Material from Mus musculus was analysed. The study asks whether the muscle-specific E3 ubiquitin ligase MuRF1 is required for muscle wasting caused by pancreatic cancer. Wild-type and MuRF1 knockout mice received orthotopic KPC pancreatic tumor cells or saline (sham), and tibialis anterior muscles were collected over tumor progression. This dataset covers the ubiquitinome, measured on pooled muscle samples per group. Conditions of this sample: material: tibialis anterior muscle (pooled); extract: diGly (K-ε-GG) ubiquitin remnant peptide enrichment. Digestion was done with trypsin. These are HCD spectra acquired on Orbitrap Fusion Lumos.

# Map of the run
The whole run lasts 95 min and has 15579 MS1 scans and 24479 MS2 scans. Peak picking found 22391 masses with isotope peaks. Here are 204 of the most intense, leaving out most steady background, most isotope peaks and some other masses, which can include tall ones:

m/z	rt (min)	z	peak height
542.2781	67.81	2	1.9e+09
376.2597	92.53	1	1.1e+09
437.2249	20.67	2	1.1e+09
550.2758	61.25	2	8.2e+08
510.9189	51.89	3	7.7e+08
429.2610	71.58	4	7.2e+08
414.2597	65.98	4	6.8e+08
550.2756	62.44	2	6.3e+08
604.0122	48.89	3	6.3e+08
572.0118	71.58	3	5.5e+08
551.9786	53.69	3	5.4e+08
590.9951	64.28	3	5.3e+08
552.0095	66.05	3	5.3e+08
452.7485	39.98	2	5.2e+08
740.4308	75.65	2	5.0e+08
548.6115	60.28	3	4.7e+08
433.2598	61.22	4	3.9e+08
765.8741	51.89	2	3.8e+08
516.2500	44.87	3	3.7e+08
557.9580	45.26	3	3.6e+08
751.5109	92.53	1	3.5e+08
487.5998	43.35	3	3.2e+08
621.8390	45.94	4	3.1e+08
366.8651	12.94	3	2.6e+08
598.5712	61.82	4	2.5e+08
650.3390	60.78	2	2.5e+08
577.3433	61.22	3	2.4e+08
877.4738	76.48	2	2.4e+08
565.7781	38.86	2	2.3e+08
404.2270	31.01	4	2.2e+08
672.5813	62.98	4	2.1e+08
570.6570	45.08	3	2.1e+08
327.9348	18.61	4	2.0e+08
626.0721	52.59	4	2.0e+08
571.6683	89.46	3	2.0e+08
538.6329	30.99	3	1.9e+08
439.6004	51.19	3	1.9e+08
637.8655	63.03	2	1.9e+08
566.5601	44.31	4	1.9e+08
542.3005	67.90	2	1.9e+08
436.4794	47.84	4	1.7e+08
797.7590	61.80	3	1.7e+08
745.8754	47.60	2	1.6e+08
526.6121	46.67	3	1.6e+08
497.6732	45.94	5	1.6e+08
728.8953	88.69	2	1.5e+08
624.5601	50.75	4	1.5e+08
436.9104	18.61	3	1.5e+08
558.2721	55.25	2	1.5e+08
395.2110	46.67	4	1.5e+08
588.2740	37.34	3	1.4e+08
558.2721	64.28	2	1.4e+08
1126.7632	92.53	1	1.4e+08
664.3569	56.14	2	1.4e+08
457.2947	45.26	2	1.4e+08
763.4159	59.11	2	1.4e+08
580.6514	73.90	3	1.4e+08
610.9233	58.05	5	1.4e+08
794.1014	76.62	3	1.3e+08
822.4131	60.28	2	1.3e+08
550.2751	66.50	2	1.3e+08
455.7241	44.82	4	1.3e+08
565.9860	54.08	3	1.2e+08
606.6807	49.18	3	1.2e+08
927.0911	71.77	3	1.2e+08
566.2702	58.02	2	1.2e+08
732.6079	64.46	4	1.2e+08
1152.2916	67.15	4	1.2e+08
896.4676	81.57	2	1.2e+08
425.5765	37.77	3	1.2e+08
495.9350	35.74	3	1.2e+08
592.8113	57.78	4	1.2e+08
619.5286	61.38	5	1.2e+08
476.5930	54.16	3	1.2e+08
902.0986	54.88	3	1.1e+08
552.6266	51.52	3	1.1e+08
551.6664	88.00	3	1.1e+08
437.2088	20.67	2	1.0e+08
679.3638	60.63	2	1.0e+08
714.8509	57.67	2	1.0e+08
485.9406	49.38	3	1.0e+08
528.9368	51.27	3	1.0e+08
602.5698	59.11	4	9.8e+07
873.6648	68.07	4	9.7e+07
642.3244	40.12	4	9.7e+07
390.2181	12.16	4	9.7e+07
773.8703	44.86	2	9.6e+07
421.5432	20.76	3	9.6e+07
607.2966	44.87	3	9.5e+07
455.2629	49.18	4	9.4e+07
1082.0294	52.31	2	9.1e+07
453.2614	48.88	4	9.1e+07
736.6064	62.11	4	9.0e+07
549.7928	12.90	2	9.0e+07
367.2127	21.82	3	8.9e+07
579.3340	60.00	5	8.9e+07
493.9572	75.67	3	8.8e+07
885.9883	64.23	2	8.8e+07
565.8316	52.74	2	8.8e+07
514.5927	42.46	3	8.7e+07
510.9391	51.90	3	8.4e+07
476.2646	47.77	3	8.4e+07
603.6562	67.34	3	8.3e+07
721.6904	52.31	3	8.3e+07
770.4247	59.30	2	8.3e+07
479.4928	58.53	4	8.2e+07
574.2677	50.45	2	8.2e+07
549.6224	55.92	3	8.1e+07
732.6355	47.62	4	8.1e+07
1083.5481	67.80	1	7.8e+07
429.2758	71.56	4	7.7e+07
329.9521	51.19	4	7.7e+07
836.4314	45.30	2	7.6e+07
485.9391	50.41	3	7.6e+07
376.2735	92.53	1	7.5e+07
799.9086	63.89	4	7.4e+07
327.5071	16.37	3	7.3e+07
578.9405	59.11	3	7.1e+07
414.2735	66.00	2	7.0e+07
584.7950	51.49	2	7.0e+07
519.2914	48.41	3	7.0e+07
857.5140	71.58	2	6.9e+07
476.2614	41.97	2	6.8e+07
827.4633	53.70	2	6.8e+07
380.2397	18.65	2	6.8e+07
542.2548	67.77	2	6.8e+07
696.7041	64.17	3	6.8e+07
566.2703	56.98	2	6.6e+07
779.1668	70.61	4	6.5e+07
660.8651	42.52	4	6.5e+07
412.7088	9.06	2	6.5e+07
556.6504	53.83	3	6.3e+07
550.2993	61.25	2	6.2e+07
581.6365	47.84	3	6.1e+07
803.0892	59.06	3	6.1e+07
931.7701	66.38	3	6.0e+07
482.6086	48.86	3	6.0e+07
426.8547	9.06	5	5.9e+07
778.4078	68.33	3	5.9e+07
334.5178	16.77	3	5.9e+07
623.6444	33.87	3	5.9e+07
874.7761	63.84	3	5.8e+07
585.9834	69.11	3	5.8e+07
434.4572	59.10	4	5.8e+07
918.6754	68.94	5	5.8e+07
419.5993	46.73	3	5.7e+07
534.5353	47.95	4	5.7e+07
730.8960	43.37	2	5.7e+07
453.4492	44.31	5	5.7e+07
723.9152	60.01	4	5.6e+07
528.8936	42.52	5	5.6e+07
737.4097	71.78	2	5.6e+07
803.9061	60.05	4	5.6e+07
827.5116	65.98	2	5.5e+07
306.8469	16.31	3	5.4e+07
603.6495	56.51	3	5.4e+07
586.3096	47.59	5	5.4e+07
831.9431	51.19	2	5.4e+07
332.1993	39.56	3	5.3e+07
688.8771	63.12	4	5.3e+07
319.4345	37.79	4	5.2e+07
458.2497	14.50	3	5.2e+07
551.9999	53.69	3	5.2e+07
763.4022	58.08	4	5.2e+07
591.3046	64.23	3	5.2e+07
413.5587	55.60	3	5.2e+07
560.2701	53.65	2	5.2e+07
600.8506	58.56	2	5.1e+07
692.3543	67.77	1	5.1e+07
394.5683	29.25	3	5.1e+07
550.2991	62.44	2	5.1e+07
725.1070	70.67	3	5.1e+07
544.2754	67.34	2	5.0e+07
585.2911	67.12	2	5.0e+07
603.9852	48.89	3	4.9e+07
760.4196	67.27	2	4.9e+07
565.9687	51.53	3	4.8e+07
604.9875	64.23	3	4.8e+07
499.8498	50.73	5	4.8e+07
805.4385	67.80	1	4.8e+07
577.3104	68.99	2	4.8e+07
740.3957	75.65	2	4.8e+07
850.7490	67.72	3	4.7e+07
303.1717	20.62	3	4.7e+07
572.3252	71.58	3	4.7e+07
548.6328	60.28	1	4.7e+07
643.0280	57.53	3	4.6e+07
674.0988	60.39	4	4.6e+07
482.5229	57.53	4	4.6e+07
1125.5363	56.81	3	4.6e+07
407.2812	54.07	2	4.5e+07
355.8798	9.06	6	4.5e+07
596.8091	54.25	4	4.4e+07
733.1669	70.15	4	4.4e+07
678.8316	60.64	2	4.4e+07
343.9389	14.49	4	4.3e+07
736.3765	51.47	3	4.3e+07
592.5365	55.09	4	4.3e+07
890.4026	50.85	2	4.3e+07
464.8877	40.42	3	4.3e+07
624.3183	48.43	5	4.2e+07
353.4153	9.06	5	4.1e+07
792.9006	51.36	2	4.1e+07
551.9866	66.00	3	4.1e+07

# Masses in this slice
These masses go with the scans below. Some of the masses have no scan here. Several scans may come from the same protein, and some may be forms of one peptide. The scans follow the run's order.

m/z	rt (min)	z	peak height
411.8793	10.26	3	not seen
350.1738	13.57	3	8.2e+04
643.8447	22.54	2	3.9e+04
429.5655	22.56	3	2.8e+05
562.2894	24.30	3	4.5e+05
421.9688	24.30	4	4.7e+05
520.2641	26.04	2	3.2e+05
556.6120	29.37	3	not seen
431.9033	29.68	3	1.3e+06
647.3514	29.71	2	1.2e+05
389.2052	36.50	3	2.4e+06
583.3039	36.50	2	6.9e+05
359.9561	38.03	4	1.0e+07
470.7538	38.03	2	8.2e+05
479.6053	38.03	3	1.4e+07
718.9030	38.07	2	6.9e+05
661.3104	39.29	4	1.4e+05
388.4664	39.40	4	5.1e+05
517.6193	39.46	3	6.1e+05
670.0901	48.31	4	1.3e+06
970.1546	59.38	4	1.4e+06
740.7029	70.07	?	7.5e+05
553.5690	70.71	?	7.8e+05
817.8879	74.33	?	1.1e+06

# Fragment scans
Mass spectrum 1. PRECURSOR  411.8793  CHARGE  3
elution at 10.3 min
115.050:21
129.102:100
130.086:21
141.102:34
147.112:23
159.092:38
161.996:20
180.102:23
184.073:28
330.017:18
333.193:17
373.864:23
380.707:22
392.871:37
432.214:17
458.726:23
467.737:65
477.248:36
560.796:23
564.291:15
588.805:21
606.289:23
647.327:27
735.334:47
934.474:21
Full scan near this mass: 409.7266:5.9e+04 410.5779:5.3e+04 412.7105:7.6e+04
Match: GK[+114.0429]AKEEGSWK - confident, 99%
Protein: Sodium/potassium-transporting ATPase subunit beta-1 (Atp1b1, P14094)
Peak assignments: 129.102 [y1-18]; 467.737 [y8(2+)]; 735.334 [y6]; 159.092 [imm. W]; 392.871 [y9(3+)]; 477.248 [y4]; 458.726 [y8-18(2+)]; 606.289 [y5]; 147.112 [y1]; 588.805 [y9(2+)]; 934.474 [y8]; 130.086 [y1-17]; 333.193 [y2]; 432.214 [y7(2+)]

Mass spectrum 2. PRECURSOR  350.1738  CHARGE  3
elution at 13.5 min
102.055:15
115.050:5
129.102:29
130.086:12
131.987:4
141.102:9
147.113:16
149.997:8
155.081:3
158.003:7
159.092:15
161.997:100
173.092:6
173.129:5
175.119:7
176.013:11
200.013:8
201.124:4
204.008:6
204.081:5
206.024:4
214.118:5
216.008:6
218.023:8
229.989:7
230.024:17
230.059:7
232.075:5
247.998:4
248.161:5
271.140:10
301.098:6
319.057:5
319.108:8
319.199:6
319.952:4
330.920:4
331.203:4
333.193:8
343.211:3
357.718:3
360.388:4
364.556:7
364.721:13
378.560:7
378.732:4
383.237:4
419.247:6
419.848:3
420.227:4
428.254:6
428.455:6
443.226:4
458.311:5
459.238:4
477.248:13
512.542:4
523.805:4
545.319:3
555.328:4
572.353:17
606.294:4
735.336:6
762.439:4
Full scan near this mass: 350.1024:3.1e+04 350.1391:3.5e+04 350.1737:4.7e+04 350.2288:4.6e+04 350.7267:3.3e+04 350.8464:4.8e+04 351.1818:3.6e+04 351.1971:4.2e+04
Against scan 1, this peptide measures about 185.12 Da lighter. Recurring here: that scan's y1, y2, y4, y5 and y6.
Match: AK[+114.0429]EEGSWK - confident, 99%
Protein: Sodium/potassium-transporting ATPase subunit beta-1 (Atp1b1, P14094)
Peak assignments: 129.102 [y1-18]; 147.113 [y1]; 102.055 [imm. E]; 159.092 [imm. W]; 477.248 [y4]; 130.086 [y1-17]; 333.193 [y2]; 735.336 [y6]; 443.226 [b3]; 420.227 [y3]; 459.238 [y4-18]; 606.294 [y5]

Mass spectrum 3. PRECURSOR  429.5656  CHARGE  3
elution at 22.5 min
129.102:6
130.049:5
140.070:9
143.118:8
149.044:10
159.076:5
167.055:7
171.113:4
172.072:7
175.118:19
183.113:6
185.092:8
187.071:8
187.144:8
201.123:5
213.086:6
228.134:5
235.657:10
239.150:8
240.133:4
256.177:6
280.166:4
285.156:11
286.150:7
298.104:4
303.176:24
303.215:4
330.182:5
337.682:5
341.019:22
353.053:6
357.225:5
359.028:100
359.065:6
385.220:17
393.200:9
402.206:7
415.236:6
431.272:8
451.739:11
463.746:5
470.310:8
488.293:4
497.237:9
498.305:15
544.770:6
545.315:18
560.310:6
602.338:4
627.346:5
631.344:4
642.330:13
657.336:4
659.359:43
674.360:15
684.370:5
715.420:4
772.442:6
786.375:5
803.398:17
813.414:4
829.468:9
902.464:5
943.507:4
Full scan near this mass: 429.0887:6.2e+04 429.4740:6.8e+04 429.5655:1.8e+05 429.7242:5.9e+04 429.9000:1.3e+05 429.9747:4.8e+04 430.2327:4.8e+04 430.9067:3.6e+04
Match: ETINGLNK[+114.0429]QR - confident, 99%
Protein: Peptide-N(4)-(N-acetyl-beta-glucosaminyl)asparagine amidase (Ngly1, Q9JI78)
Peak assignments: 659.359 [y4]; 303.176 [y2]; 175.118 [y1]; 545.315 [y3]; 642.330 [y4-17]; 285.156 [int ING]; 829.468 [y6]; 497.237 [b5-18]; 286.150 [y2-17]; 772.442 [y5]; 213.086 [b2-18]; 415.236 [y6(2+)]; 463.746 [y7-17(2+)]; 330.182 [y4(2+)]; 943.507 [y7]
Likely interfering peptide: VRELEGEVENEQKR (4+, m/z 429.47): 256.177 [b2]; 303.215 [y2]; 385.220 [b3]; 431.272 [y3]; 498.305 [b4]; 627.346 [b5]; 674.360 [y5]; 684.370 [b6]; 803.398 [y6]; 813.414 [b7]; 902.464 [y7]

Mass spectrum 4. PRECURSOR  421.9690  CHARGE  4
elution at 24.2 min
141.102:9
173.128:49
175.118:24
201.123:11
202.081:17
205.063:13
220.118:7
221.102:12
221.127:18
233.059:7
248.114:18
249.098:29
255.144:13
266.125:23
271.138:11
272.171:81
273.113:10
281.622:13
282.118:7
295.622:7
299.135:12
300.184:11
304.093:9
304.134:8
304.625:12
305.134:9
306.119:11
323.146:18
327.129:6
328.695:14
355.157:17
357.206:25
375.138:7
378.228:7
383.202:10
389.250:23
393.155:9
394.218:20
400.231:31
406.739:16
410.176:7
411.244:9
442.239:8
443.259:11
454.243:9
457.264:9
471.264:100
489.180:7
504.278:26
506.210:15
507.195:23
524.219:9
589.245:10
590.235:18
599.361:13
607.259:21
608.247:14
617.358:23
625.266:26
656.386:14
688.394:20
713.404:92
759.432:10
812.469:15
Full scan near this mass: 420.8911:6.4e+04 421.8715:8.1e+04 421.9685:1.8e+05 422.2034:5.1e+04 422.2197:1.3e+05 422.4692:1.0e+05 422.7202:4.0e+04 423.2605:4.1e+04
Match: QHGSNTFTVK[+114.0429]AQPR - confident, 99%
Protein: a variant or close relative of Myc box-dependent-interacting protein 1 (Bin1, O08539)
Peak assignments: 471.264 [y4]; 713.404 [y5]; 272.171 [y2]; 173.128 [int TV-28]; 400.231 [y3]; 249.098 [b2-17]; 625.266 [b6]; 357.206 [y5(2+)]; 175.118 [y1]; 266.125 [b2]; 507.195 [b5-17]; 607.259 [b6-18]; 248.114 [b2-18]; 323.146 [b3]; 202.081 [int SN]; 406.739 [y6(2+)]; 812.469 [y6]; 506.210 [b5-18]; 608.247 [b6-17]; 255.144 [y2-17]; 304.625 [b6-17(2+)]; 201.123 [int TV]; 443.259 [int TVK[+114.0429]]; 306.119 [b3-17]; 383.202 [y3-17]; 393.155 [b4-17]; 457.264 [y7(2+)]; 524.219 [b5]; 454.243 [y4-17]; 305.134 [b3-18]; 304.134 [b6-18(2+)]; 442.239 [int K[+114.0429]AQ]; 282.118 [int HGS]; 410.176 [b4]

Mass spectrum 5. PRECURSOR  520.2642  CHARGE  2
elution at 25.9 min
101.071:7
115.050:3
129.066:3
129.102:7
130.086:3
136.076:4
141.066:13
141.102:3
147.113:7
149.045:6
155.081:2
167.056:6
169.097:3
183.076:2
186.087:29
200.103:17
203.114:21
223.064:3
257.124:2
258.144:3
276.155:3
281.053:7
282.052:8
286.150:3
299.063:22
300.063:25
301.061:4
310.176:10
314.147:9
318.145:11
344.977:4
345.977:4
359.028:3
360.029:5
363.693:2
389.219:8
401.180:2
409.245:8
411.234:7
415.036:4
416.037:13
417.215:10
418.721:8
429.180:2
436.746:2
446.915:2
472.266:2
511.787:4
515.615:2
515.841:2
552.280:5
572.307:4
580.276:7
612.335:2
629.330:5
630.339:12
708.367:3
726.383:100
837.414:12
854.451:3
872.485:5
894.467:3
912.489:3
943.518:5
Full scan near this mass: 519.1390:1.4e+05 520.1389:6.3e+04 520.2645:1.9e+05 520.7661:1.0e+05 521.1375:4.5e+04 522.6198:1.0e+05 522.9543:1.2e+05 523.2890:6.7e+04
Match: GGAQPGYVYK - confident, 99%
Protein: Rho guanine nucleotide exchange factor 25 (Arhgef25, Q9CWR0)
Peak assignments: 726.383 [y6]; 186.087 [b3]; 837.414 [y7-17]; 318.145 [int PGY]; 310.176 [y2]; 417.215 [int PGYV]; 314.147 [b4]; 409.245 [y3]; 580.276 [int PGYVY]; 147.113 [y1]; 129.102 [y1-18]; 101.071 [imm. Q]; 629.330 [y5]; 572.307 [y4]; 136.076 [imm. Y]; 130.086 [y1-17]; 115.050 [b2]; 286.150 [a4]; 257.124 [int GAQ]; 363.693 [y6(2+)]

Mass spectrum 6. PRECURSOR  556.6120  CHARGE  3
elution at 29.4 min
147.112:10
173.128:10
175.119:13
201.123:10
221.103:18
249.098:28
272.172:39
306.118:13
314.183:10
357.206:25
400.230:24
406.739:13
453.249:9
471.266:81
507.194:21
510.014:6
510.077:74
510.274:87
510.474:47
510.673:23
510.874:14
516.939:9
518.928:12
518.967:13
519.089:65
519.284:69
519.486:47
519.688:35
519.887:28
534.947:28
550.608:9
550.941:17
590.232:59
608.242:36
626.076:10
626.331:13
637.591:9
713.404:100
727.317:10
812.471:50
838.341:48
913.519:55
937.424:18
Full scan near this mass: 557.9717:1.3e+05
Against scan 4, this peptide measures about 17.03 Da lighter. Recurring here: that scan's y1, y2, y3, y4, y5, y5(2+), y6 and y6(2+). Moved by the same mass: that scan's b2 to 249.098, b3 to 306.118, b5 to 507.194, b6 to 608.242.
Match: [-17.0265]-QHGSNTFTVK[+114.0429]AQPR - confident, 99%
Protein: a variant or close relative of Myc box-dependent-interacting protein 1 (Bin1, O08539)
Peak assignments: 713.404 [y5]; 471.266 [y4]; 590.232 [b6-18]; 913.519 [y7]; 812.471 [y6]; 838.341 [b8-18]; 272.172 [y2]; 608.242 [b6]; 249.098 [b2]; 357.206 [y5(2+)]; 400.230 [y3]; 507.194 [b5]; 221.103 [a2]; 550.941 [p-17(3+)]; 406.739 [y6(2+)]; 175.119 [y1]; 306.118 [b3]; 314.183 [int K[+114.0429]A]; 173.128 [int TV-28]; 201.123 [int TV]; 550.608 [p-18(3+)]

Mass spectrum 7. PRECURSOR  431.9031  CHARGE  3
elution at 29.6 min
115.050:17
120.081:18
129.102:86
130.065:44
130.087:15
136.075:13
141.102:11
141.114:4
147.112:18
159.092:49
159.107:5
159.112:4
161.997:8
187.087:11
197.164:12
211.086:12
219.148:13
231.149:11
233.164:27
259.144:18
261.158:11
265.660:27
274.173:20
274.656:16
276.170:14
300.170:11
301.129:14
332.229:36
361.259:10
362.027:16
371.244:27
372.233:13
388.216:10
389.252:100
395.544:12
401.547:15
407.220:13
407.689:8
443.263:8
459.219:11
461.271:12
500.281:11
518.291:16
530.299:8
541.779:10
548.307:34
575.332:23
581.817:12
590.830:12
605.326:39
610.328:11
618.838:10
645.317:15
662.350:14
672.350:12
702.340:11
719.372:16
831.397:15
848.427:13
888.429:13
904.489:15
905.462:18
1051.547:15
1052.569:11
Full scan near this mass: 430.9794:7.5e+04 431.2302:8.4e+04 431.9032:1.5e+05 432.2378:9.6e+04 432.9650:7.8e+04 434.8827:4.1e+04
Match: KFIWNSEK[+114.0429]K - confident, 98%
Protein: Sodium/potassium-transporting ATPase subunit beta-1 (Atp1b1, P14094)
Peak assignments: 389.252 [b3]; 129.102 [y1-18]; 159.092 [imm. W]; 605.326 [y4]; 371.244 [b3-18]; 575.332 [b4]; 120.081 [imm. F]; 147.112 [y1]; 259.144 [b2-17]; 518.291 [y3]; 719.372 [y5]; 130.087 [y1-17]; 276.170 [b2]; 888.429 [b7-17]; 672.350 [b5-17]; 702.340 [y5-17]; 459.219 [int SEK[+114.0429]]; 500.281 [y3-18]; 361.259 [a3]

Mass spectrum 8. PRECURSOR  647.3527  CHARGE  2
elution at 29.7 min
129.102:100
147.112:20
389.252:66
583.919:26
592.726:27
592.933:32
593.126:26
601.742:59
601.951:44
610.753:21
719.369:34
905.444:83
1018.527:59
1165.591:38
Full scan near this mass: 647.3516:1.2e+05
The same neutral mass as scan 7, in a different charge state and at about the same time. Shared peaks include that scan's b3, y1 and y5.
Match: KFIWNSEK[+114.0429]K - probable, 95%
Protein: Sodium/potassium-transporting ATPase subunit beta-1 (Atp1b1, P14094)
Peak assignments: 129.102 [y1-18]; 905.444 [b7]; 389.252 [b3]; 1018.527 [y7]; 1165.591 [y8]; 719.369 [y5]; 147.112 [y1]

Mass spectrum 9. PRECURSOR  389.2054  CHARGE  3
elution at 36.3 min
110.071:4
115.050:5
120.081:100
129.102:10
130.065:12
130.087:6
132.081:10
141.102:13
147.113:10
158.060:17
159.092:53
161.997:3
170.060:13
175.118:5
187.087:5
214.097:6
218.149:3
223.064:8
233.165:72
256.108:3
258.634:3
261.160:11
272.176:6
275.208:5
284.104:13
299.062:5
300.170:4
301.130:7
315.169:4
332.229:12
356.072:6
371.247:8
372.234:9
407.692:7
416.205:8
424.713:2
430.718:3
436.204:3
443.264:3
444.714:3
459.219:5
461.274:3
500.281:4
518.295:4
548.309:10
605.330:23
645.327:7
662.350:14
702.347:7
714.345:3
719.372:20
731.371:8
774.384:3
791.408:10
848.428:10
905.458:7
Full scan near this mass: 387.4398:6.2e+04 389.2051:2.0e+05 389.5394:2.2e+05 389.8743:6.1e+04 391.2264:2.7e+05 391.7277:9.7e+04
Compared with scan 7, this peptide measures about 128.09 Da lighter. Recurring here: scan 7's y1, y3, y4 and y5. Shifted by that mass: that scan's b3 to 261.160 (b2 here).
Match: FIWNSEK[+114.0429]K - confident, 98%
Protein: Sodium/potassium-transporting ATPase subunit beta-1 (Atp1b1, P14094)
Peak assignments: 120.081 [imm. F]; 233.165 [a2]; 159.092 [imm. W]; 605.330 [y4]; 719.372 [y5]; 261.160 [b2]; 129.102 [y1-18]; 147.113 [y1]; 702.347 [y5-17]; 301.130 [int WN]; 905.458 [y6]; 130.087 [y1-17]; 272.176 [int IW-28]; 459.219 [int SEK[+114.0429]]; 300.170 [int IW]; 518.295 [y3]; 500.281 [y3-18]; 444.714 [y6-17(2+)]

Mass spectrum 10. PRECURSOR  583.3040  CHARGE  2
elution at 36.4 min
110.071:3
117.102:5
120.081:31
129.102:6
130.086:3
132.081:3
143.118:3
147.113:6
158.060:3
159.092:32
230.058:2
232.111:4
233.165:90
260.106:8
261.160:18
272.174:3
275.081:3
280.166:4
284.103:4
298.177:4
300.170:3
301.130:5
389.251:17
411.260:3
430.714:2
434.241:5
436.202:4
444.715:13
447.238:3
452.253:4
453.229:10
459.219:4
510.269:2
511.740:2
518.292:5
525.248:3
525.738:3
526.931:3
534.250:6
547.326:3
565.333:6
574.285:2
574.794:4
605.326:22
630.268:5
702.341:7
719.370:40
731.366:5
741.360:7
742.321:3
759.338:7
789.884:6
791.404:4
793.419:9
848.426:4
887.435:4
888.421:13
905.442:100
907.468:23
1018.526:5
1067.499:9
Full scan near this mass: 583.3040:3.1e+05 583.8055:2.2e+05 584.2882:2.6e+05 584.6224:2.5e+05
The same neutral mass as scan 9, at another charge and at about the same time. Recurring here: that scan's b2, y1, y3, y4, y5 and y6.
Match: FIWNSEK[+114.0429]K - confident, 99%
Protein: Sodium/potassium-transporting ATPase subunit beta-1 (Atp1b1, P14094)
Peak assignments: 905.442 [y6]; 233.165 [a2]; 719.370 [y5]; 159.092 [imm. W]; 120.081 [imm. F]; 605.326 [y4]; 261.160 [b2]; 389.251 [y2]; 444.715 [y6-17(2+)]; 888.421 [y6-17]; 453.229 [y6(2+)]; 759.338 [b6-18]; 702.341 [y5-17]; 147.113 [y1]; 129.102 [y1-18]; 518.292 [y3]; 301.130 [int WN]; 1018.526 [y7]; 574.794 [p-17(2+)]; 459.219 [int SEK[+114.0429]]; 887.435 [y6-18]; 447.238 [b3]; 130.086 [y1-17]; 300.170 [int IW]; 272.174 [int IW-28]

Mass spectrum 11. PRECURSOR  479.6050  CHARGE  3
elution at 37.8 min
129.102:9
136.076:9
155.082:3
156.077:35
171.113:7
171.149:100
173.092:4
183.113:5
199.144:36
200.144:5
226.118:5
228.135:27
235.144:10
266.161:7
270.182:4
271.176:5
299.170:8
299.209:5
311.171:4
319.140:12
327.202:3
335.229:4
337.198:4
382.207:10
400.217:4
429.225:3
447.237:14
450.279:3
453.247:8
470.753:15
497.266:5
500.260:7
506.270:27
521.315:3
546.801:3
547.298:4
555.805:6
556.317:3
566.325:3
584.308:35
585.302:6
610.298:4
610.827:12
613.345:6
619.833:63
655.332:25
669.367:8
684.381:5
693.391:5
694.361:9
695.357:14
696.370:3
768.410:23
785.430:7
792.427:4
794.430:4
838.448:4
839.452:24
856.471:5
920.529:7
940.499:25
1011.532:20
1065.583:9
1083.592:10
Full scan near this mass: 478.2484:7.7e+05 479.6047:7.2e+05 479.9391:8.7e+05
Match: VVAGVATALAHKYH - confident, 99%
Protein: Hemoglobin subunit beta-1 (Hbb-b1, P02088) (or a close relative)
Peak assignments: 171.149 [a2]; 619.833 [y12(2+)]; 199.144 [b2]; 156.077 [y1]; 584.308 [y11(2+)]; 228.135 [int VAG]; 506.270 [y9(2+)]; 940.499 [y8]; 655.332 [y5]; 839.452 [y7]; 768.410 [y6]; 1011.532 [y9]; 470.753 [y8(2+)]; 447.237 [y3]; 319.140 [y2]; 610.827 [y12-18(2+)]; 136.076 [imm. Y]; 669.367 [y13(2+)]; 299.170 [int AGVA]; 266.161 [int HK]; 500.260 [int AHKY]; 171.113 [int VA]; 555.805 [y10(2+)]; 299.209 [a4]; 497.266 [y9-18(2+)]; 547.298 [y10-17(2+)]; 337.198 [int AHK]; 173.092 [int AT]; 270.182 [b3]; 450.279 [int LAHK]; 155.082 [int AT-18]; 327.202 [b4]; 429.225 [y3-18]; 546.801 [y10-18(2+)]

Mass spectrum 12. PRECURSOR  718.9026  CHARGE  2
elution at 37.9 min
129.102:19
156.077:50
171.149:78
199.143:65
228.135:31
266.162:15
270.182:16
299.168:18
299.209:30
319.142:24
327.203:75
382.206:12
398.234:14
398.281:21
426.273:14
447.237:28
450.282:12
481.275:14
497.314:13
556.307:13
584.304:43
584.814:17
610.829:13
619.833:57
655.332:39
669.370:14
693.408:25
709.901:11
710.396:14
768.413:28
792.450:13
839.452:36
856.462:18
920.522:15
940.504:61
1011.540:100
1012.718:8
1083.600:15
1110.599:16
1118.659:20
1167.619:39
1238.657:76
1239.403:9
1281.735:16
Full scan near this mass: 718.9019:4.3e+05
Same neutral mass as scan 11, in a different charge state and at about the same time. Recurring here: that scan's y3, y5, y6, y7, y8, y9, y12(2+) and y13(2+).
Match: VVAGVATALAHKYH - confident, 99%
Protein: Hemoglobin subunit beta-1 (Hbb-b1, P02088) (or a close relative)
Peak assignments: 1011.540 [y9]; 171.149 [a2]; 1238.657 [y12]; 327.203 [b4]; 199.143 [b2]; 940.504 [y8]; 619.833 [y12(2+)]; 156.077 [y1]; 584.304 [y4]; 1167.619 [y11]; 655.332 [y5]; 839.452 [y7]; 228.135 [int VAG]; 299.209 [a4]; 768.413 [y6]; 447.237 [y3]; 319.142 [y2]; 1118.659 [b12]; 1281.735 [b13]; 270.182 [b3]; 1110.599 [y10]; 266.162 [int HK]; 710.396 [p-17(2+)]; 669.370 [y13(2+)]; 426.273 [b5]; 610.829 [y12-18(2+)]; 497.314 [b6]; 450.282 [int LAHK]; 709.901 [p-18(2+)]

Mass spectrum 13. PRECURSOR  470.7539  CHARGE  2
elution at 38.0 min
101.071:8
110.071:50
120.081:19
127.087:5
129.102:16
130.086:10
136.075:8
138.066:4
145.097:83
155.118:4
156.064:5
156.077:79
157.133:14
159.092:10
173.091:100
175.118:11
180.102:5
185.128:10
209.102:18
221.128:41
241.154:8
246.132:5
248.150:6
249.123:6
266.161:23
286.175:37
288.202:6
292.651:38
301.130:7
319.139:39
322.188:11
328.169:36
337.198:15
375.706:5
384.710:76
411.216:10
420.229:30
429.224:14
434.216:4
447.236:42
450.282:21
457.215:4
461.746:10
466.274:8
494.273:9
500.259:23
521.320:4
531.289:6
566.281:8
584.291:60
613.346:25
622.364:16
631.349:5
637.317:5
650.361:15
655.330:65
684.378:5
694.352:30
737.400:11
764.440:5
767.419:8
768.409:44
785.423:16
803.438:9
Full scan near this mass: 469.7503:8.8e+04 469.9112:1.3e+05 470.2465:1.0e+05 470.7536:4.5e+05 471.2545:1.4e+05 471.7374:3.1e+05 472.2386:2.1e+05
Against scan 12, this peptide measures about 496.30 Da lighter. Recurring here: scan 12's y1, y2, y3, y4, y5 and y6. Shifted by that mass: scan 12's b12 to 622.364 (b6 here), b13 to 785.423 (b7 here).
Match: TALAHKYH - confident, 99%
Protein: Hemoglobin subunit beta-1 (Hbb-b1, P02088) (or a close relative)
Peak assignments: 173.091 [b2]; 145.097 [a2]; 156.077 [y1]; 384.710 [y6(2+)]; 655.330 [y5]; 584.291 [y4]; 110.071 [imm. H]; 768.409 [y6]; 447.236 [y3]; 319.139 [y2]; 292.651 [y4(2+)]; 286.175 [b3]; 328.169 [y5(2+)]; 420.229 [y7(2+)]; 500.259 [int AHKY]; 266.161 [int HK]; 450.282 [int LAHK]; 209.102 [int AH]; 785.423 [b7]; 622.364 [b6]; 337.198 [int AHK]; 157.133 [int AL-28]; 429.224 [y3-18]; 322.188 [int LAH]; 185.128 [int AL]; 461.746 [p-18(2+)]; 494.273 [b5]; 136.075 [imm. Y]; 466.274 [a5]; 767.419 [b7-18]; 566.281 [y4-18]; 301.130 [y2-18]; 138.066 [y1-18]

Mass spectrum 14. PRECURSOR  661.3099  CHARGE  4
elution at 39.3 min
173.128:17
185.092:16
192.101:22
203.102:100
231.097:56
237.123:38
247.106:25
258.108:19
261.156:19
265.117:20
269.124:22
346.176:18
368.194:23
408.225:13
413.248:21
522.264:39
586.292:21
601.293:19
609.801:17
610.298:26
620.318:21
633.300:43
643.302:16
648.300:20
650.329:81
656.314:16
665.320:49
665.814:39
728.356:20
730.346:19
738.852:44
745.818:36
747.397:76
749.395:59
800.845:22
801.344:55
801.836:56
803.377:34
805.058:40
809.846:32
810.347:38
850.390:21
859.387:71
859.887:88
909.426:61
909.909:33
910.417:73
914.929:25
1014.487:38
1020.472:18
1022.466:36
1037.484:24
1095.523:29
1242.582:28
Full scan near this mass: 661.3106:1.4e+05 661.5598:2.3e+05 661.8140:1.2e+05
Match: LGK[+114.0429]ADETKDEQFEQC[+57.0215]VQNFNK - probable, 95%
Protein: Myc box-dependent-interacting protein 1 (Bin1, O08539)
Peak assignments: 650.329 [y5]; 909.426 [y7]; 749.395 [y6]; 665.320 [b11(2+)]; 738.852 [b12(2+)]; 633.300 [y5-17]; 522.264 [y4]; 1022.466 [y16(2+)]; 803.377 [b13(2+)]; 1037.484 [y8]; 413.248 [b3]; 728.356 [b6]; 648.300 [y10-18(2+)]; 261.156 [y2]; 601.293 [b10(2+)]; 730.346 [b12-17(2+)]; 1020.472 [y8-17]; 656.314 [b11-18(2+)]; 408.225 [y3]

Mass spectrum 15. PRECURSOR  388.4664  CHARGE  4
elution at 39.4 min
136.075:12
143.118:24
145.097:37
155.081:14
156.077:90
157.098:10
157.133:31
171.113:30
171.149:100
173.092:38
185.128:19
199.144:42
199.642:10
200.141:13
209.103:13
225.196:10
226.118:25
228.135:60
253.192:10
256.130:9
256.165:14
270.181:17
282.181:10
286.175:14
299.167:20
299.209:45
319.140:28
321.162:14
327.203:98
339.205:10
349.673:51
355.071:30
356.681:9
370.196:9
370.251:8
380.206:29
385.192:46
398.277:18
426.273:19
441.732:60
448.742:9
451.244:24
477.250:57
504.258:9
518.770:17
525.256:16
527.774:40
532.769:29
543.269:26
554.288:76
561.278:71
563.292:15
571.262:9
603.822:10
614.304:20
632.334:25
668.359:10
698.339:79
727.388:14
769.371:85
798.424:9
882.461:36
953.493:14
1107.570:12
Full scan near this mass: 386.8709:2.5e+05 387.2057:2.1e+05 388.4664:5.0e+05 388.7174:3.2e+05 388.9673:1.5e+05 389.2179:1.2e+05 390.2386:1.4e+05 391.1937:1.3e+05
Compared with scan 11, the neutral mass is about 114.04 Da heavier. Recurring here: that scan's b2, b3, b4, y1 and y2. Shifted by that mass, divided by the ion's charge: scan 11's y3 to 561.278, y5 to 769.371, y6 to 882.461, y7 to 953.493, y8(2+) to 527.774.
Match: VVAGVATALAHK[+114.0429]YH - confident, 99%
Protein: Hemoglobin subunit beta-1 (Hbb-b1, P02088) (or a close relative)
Peak assignments: 171.149 [a2]; 327.203 [b4]; 156.077 [y1]; 769.371 [y5]; 698.339 [y4]; 554.288 [y9-18(2+)]; 561.278 [y3]; 228.135 [int VAG]; 441.732 [y6(2+)]; 477.250 [y7(2+)]; 349.673 [y4(2+)]; 385.192 [y5(2+)]; 299.209 [a4]; 199.144 [b2]; 527.774 [y8(2+)]; 173.092 [int AT]; 145.097 [int AT-28]; 882.461 [y6]; 157.133 [int AL-28]; 171.113 [int VA]; 380.206 [int HK[+114.0429]]; 319.140 [y2]; 543.269 [y3-18]; 632.334 [y11-18(2+)]; 143.118 [int VA-28]; 451.244 [int AHK[+114.0429]]; 614.304 [int AHK[+114.0429]Y]; 185.128 [int AL]; 426.273 [b5]; 398.277 [a5]; 270.181 [b3]; 518.770 [y8-18(2+)]; 563.292 [y9(2+)]; 155.081 [int AT-18]; 256.165 [int ALA]; 286.175 [int TAL]; 953.493 [y7]; 209.103 [int AH]; 1107.570 [y9-18]; 136.075 [imm. Y]; 603.822 [y10-18(2+)]; 157.098 [int GV]

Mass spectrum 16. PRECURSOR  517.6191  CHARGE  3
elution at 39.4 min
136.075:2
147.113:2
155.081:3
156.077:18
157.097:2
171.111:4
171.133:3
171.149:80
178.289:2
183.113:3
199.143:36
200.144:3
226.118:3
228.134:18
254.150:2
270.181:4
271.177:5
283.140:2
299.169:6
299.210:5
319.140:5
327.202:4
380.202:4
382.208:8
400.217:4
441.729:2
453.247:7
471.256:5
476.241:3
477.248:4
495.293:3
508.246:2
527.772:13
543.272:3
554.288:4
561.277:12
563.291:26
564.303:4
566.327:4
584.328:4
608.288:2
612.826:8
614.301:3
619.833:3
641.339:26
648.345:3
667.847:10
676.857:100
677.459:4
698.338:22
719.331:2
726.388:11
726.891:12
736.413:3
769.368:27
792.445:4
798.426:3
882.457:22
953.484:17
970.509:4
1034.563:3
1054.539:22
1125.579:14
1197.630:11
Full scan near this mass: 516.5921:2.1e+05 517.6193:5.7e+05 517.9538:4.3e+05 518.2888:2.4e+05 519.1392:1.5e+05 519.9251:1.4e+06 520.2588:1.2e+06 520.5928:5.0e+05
The same neutral mass as scan 15, in a different charge state and at about the same time. The peaks in common include that scan's y4, y5, y6, y6(2+), y7, y7(2+), y8(2+) and y9(2+).
Match: VVAGVATALAHK[+114.0429]YH - confident, 99%
Protein: Hemoglobin subunit beta-1 (Hbb-b1, P02088) (or a close relative)
Peak assignments: 676.857 [y12(2+)]; 171.149 [a2]; 199.143 [b2]; 769.368 [y5]; 563.291 [y9(2+)]; 641.339 [y11(2+)]; 882.457 [y6]; 1054.539 [y8]; 698.338 [y4]; 228.134 [int VAG]; 156.077 [y1]; 953.484 [y7]; 1125.579 [y9]; 527.772 [y8(2+)]; 726.891 [y13(2+) 13C]; 561.277 [y3]; 726.388 [y13(2+)]; 667.847 [y12-18(2+)]; 612.826 [y10(2+)]; 299.169 [int AGVA]; 319.140 [y2]; 270.181 [b3]; 171.111 [int VA]; 477.248 [y7(2+)]; 554.288 [y9-18(2+)]; 327.202 [b4]; 380.202 [int HK[+114.0429]]; 200.144 [b2 13C]; 614.301 [int AHK[+114.0429]Y]; 136.075 [imm. Y]; 441.729 [y6(2+)]; 157.097 [int GV]

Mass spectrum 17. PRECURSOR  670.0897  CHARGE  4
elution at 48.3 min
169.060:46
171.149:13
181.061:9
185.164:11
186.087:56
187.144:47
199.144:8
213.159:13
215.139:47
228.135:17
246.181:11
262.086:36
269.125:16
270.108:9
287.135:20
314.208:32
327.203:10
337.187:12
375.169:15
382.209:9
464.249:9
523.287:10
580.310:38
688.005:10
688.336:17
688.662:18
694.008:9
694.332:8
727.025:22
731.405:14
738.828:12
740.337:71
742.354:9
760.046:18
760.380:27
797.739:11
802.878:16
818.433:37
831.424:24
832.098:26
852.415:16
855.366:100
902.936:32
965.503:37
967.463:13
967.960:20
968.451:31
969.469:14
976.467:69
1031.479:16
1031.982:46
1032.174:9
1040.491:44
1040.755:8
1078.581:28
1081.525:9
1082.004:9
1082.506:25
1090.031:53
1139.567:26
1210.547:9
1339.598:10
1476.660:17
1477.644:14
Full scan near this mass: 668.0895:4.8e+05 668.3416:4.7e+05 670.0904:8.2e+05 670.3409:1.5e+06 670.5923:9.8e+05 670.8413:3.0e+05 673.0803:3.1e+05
Match: GQTLVVQFTVKHEQNIDC[+57.0215]GGGYVK - confident, 99%
Protein: Calreticulin (Calr, P14211)
Peak assignments: 855.366 [y8]; 740.337 [y7]; 976.467 [y17(2+)]; 186.087 [b2]; 1090.031 [y19(2+)]; 215.139 [int TL]; 187.144 [int TL-28]; 169.060 [b2-17]; 1031.982 [y18-17(2+)]; 1040.491 [y18(2+)]; 580.310 [y6]; 314.208 [int TLV]; 902.936 [y16(2+)]; 968.451 [y9]; 760.380 [y20(3+) 13C]; 1139.567 [y20(2+)]; 1082.506 [y10]; 831.424 [y22(3+)]; 727.025 [y19(3+)]; 287.135 [b3]; 967.960 [y17-17(2+)]; 760.046 [y20(3+)]; 228.135 [int VQ]; 1476.660 [y13]; 269.125 [b3-18]; 802.878 [y14(2+)]; 852.415 [y15(2+)]; 967.463 [y17-18(2+)]; 213.159 [int LV]; 171.149 [int VV-28]; 738.828 [y13(2+)]; 797.739 [y21(3+)]; 246.181 [y2]; 185.164 [int LV-28]; 1339.598 [y12]; 523.287 [y5]; 327.203 [int VVQ]; 382.209 [b4-18]; 1210.547 [y11]; 270.108 [b3-17]; 1081.525 [y19-17(2+)]; 694.008 [y18(3+)]; 199.144 [int VV]
Likely interfering peptide: NM[+15.9949]LFSGTNIAAGK (2+, m/z 670.34): 262.086 [b2]; 375.169 [b3]; 731.405 [y8]; 818.433 [y9]; 965.503 [y10]

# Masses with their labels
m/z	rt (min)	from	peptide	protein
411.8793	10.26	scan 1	GK[+114.0429]AKEEGSWK	Atp1b1
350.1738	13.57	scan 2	AK[+114.0429]EEGSWK	Atp1b1
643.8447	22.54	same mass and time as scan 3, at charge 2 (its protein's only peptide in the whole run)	ETINGLNK[+114.0429]QR	Ngly1 (rests on one peptide)
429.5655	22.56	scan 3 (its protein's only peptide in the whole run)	ETINGLNK[+114.0429]QR	Ngly1 (rests on one peptide)
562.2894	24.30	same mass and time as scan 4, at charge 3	QHGSNTFTVK[+114.0429]AQPR	a variant or close relative of Bin1
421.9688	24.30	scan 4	QHGSNTFTVK[+114.0429]AQPR	a variant or close relative of Bin1
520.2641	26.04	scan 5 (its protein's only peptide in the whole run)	GGAQPGYVYK	Arhgef25 (rests on one peptide)
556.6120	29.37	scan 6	[-17.0265]-QHGSNTFTVK[+114.0429]AQPR	a variant or close relative of Bin1
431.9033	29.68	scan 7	KFIWNSEK[+114.0429]K	Atp1b1
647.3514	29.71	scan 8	KFIWNSEK[+114.0429]K	Atp1b1
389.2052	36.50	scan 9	FIWNSEK[+114.0429]K	Atp1b1
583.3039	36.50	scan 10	FIWNSEK[+114.0429]K	Atp1b1
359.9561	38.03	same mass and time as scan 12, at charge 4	VVAGVATALAHKYH	Hbb-b1 (or a close relative)
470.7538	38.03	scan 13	TALAHKYH	Hbb-b1 (or a close relative)
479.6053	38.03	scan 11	VVAGVATALAHKYH	Hbb-b1 (or a close relative)
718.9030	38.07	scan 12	VVAGVATALAHKYH	Hbb-b1 (or a close relative)
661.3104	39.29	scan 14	LGK[+114.0429]ADETKDEQFEQC[+57.0215]VQNFNK	Bin1
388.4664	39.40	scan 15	VVAGVATALAHK[+114.0429]YH	Hbb-b1 (or a close relative)
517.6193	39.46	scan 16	VVAGVATALAHK[+114.0429]YH	Hbb-b1 (or a close relative)
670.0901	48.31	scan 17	GQTLVVQFTVKHEQNIDC[+57.0215]GGGYVK	Calr
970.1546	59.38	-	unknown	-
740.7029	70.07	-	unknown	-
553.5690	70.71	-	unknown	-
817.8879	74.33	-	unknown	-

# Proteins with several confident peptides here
- Scans 1, 2, 7, 8, 9 and 10: 4 peptides of Sodium/potassium-transporting ATPase subunit beta-1 (Atp1b1, P14094). These scans cover residues 4-22 of its 304 residues.
- Scans 4, 6 and 14: 2 peptides of Myc box-dependent-interacting protein 1 (Bin1, O08539) or of its close relatives.
- Scans 11, 12, 13, 15 and 16: 2 peptides of Hemoglobin subunit beta-1 (Hbb-b1, P02088). These scans cover residues 134-147 of its 147 residues. Each could also come from a close relative.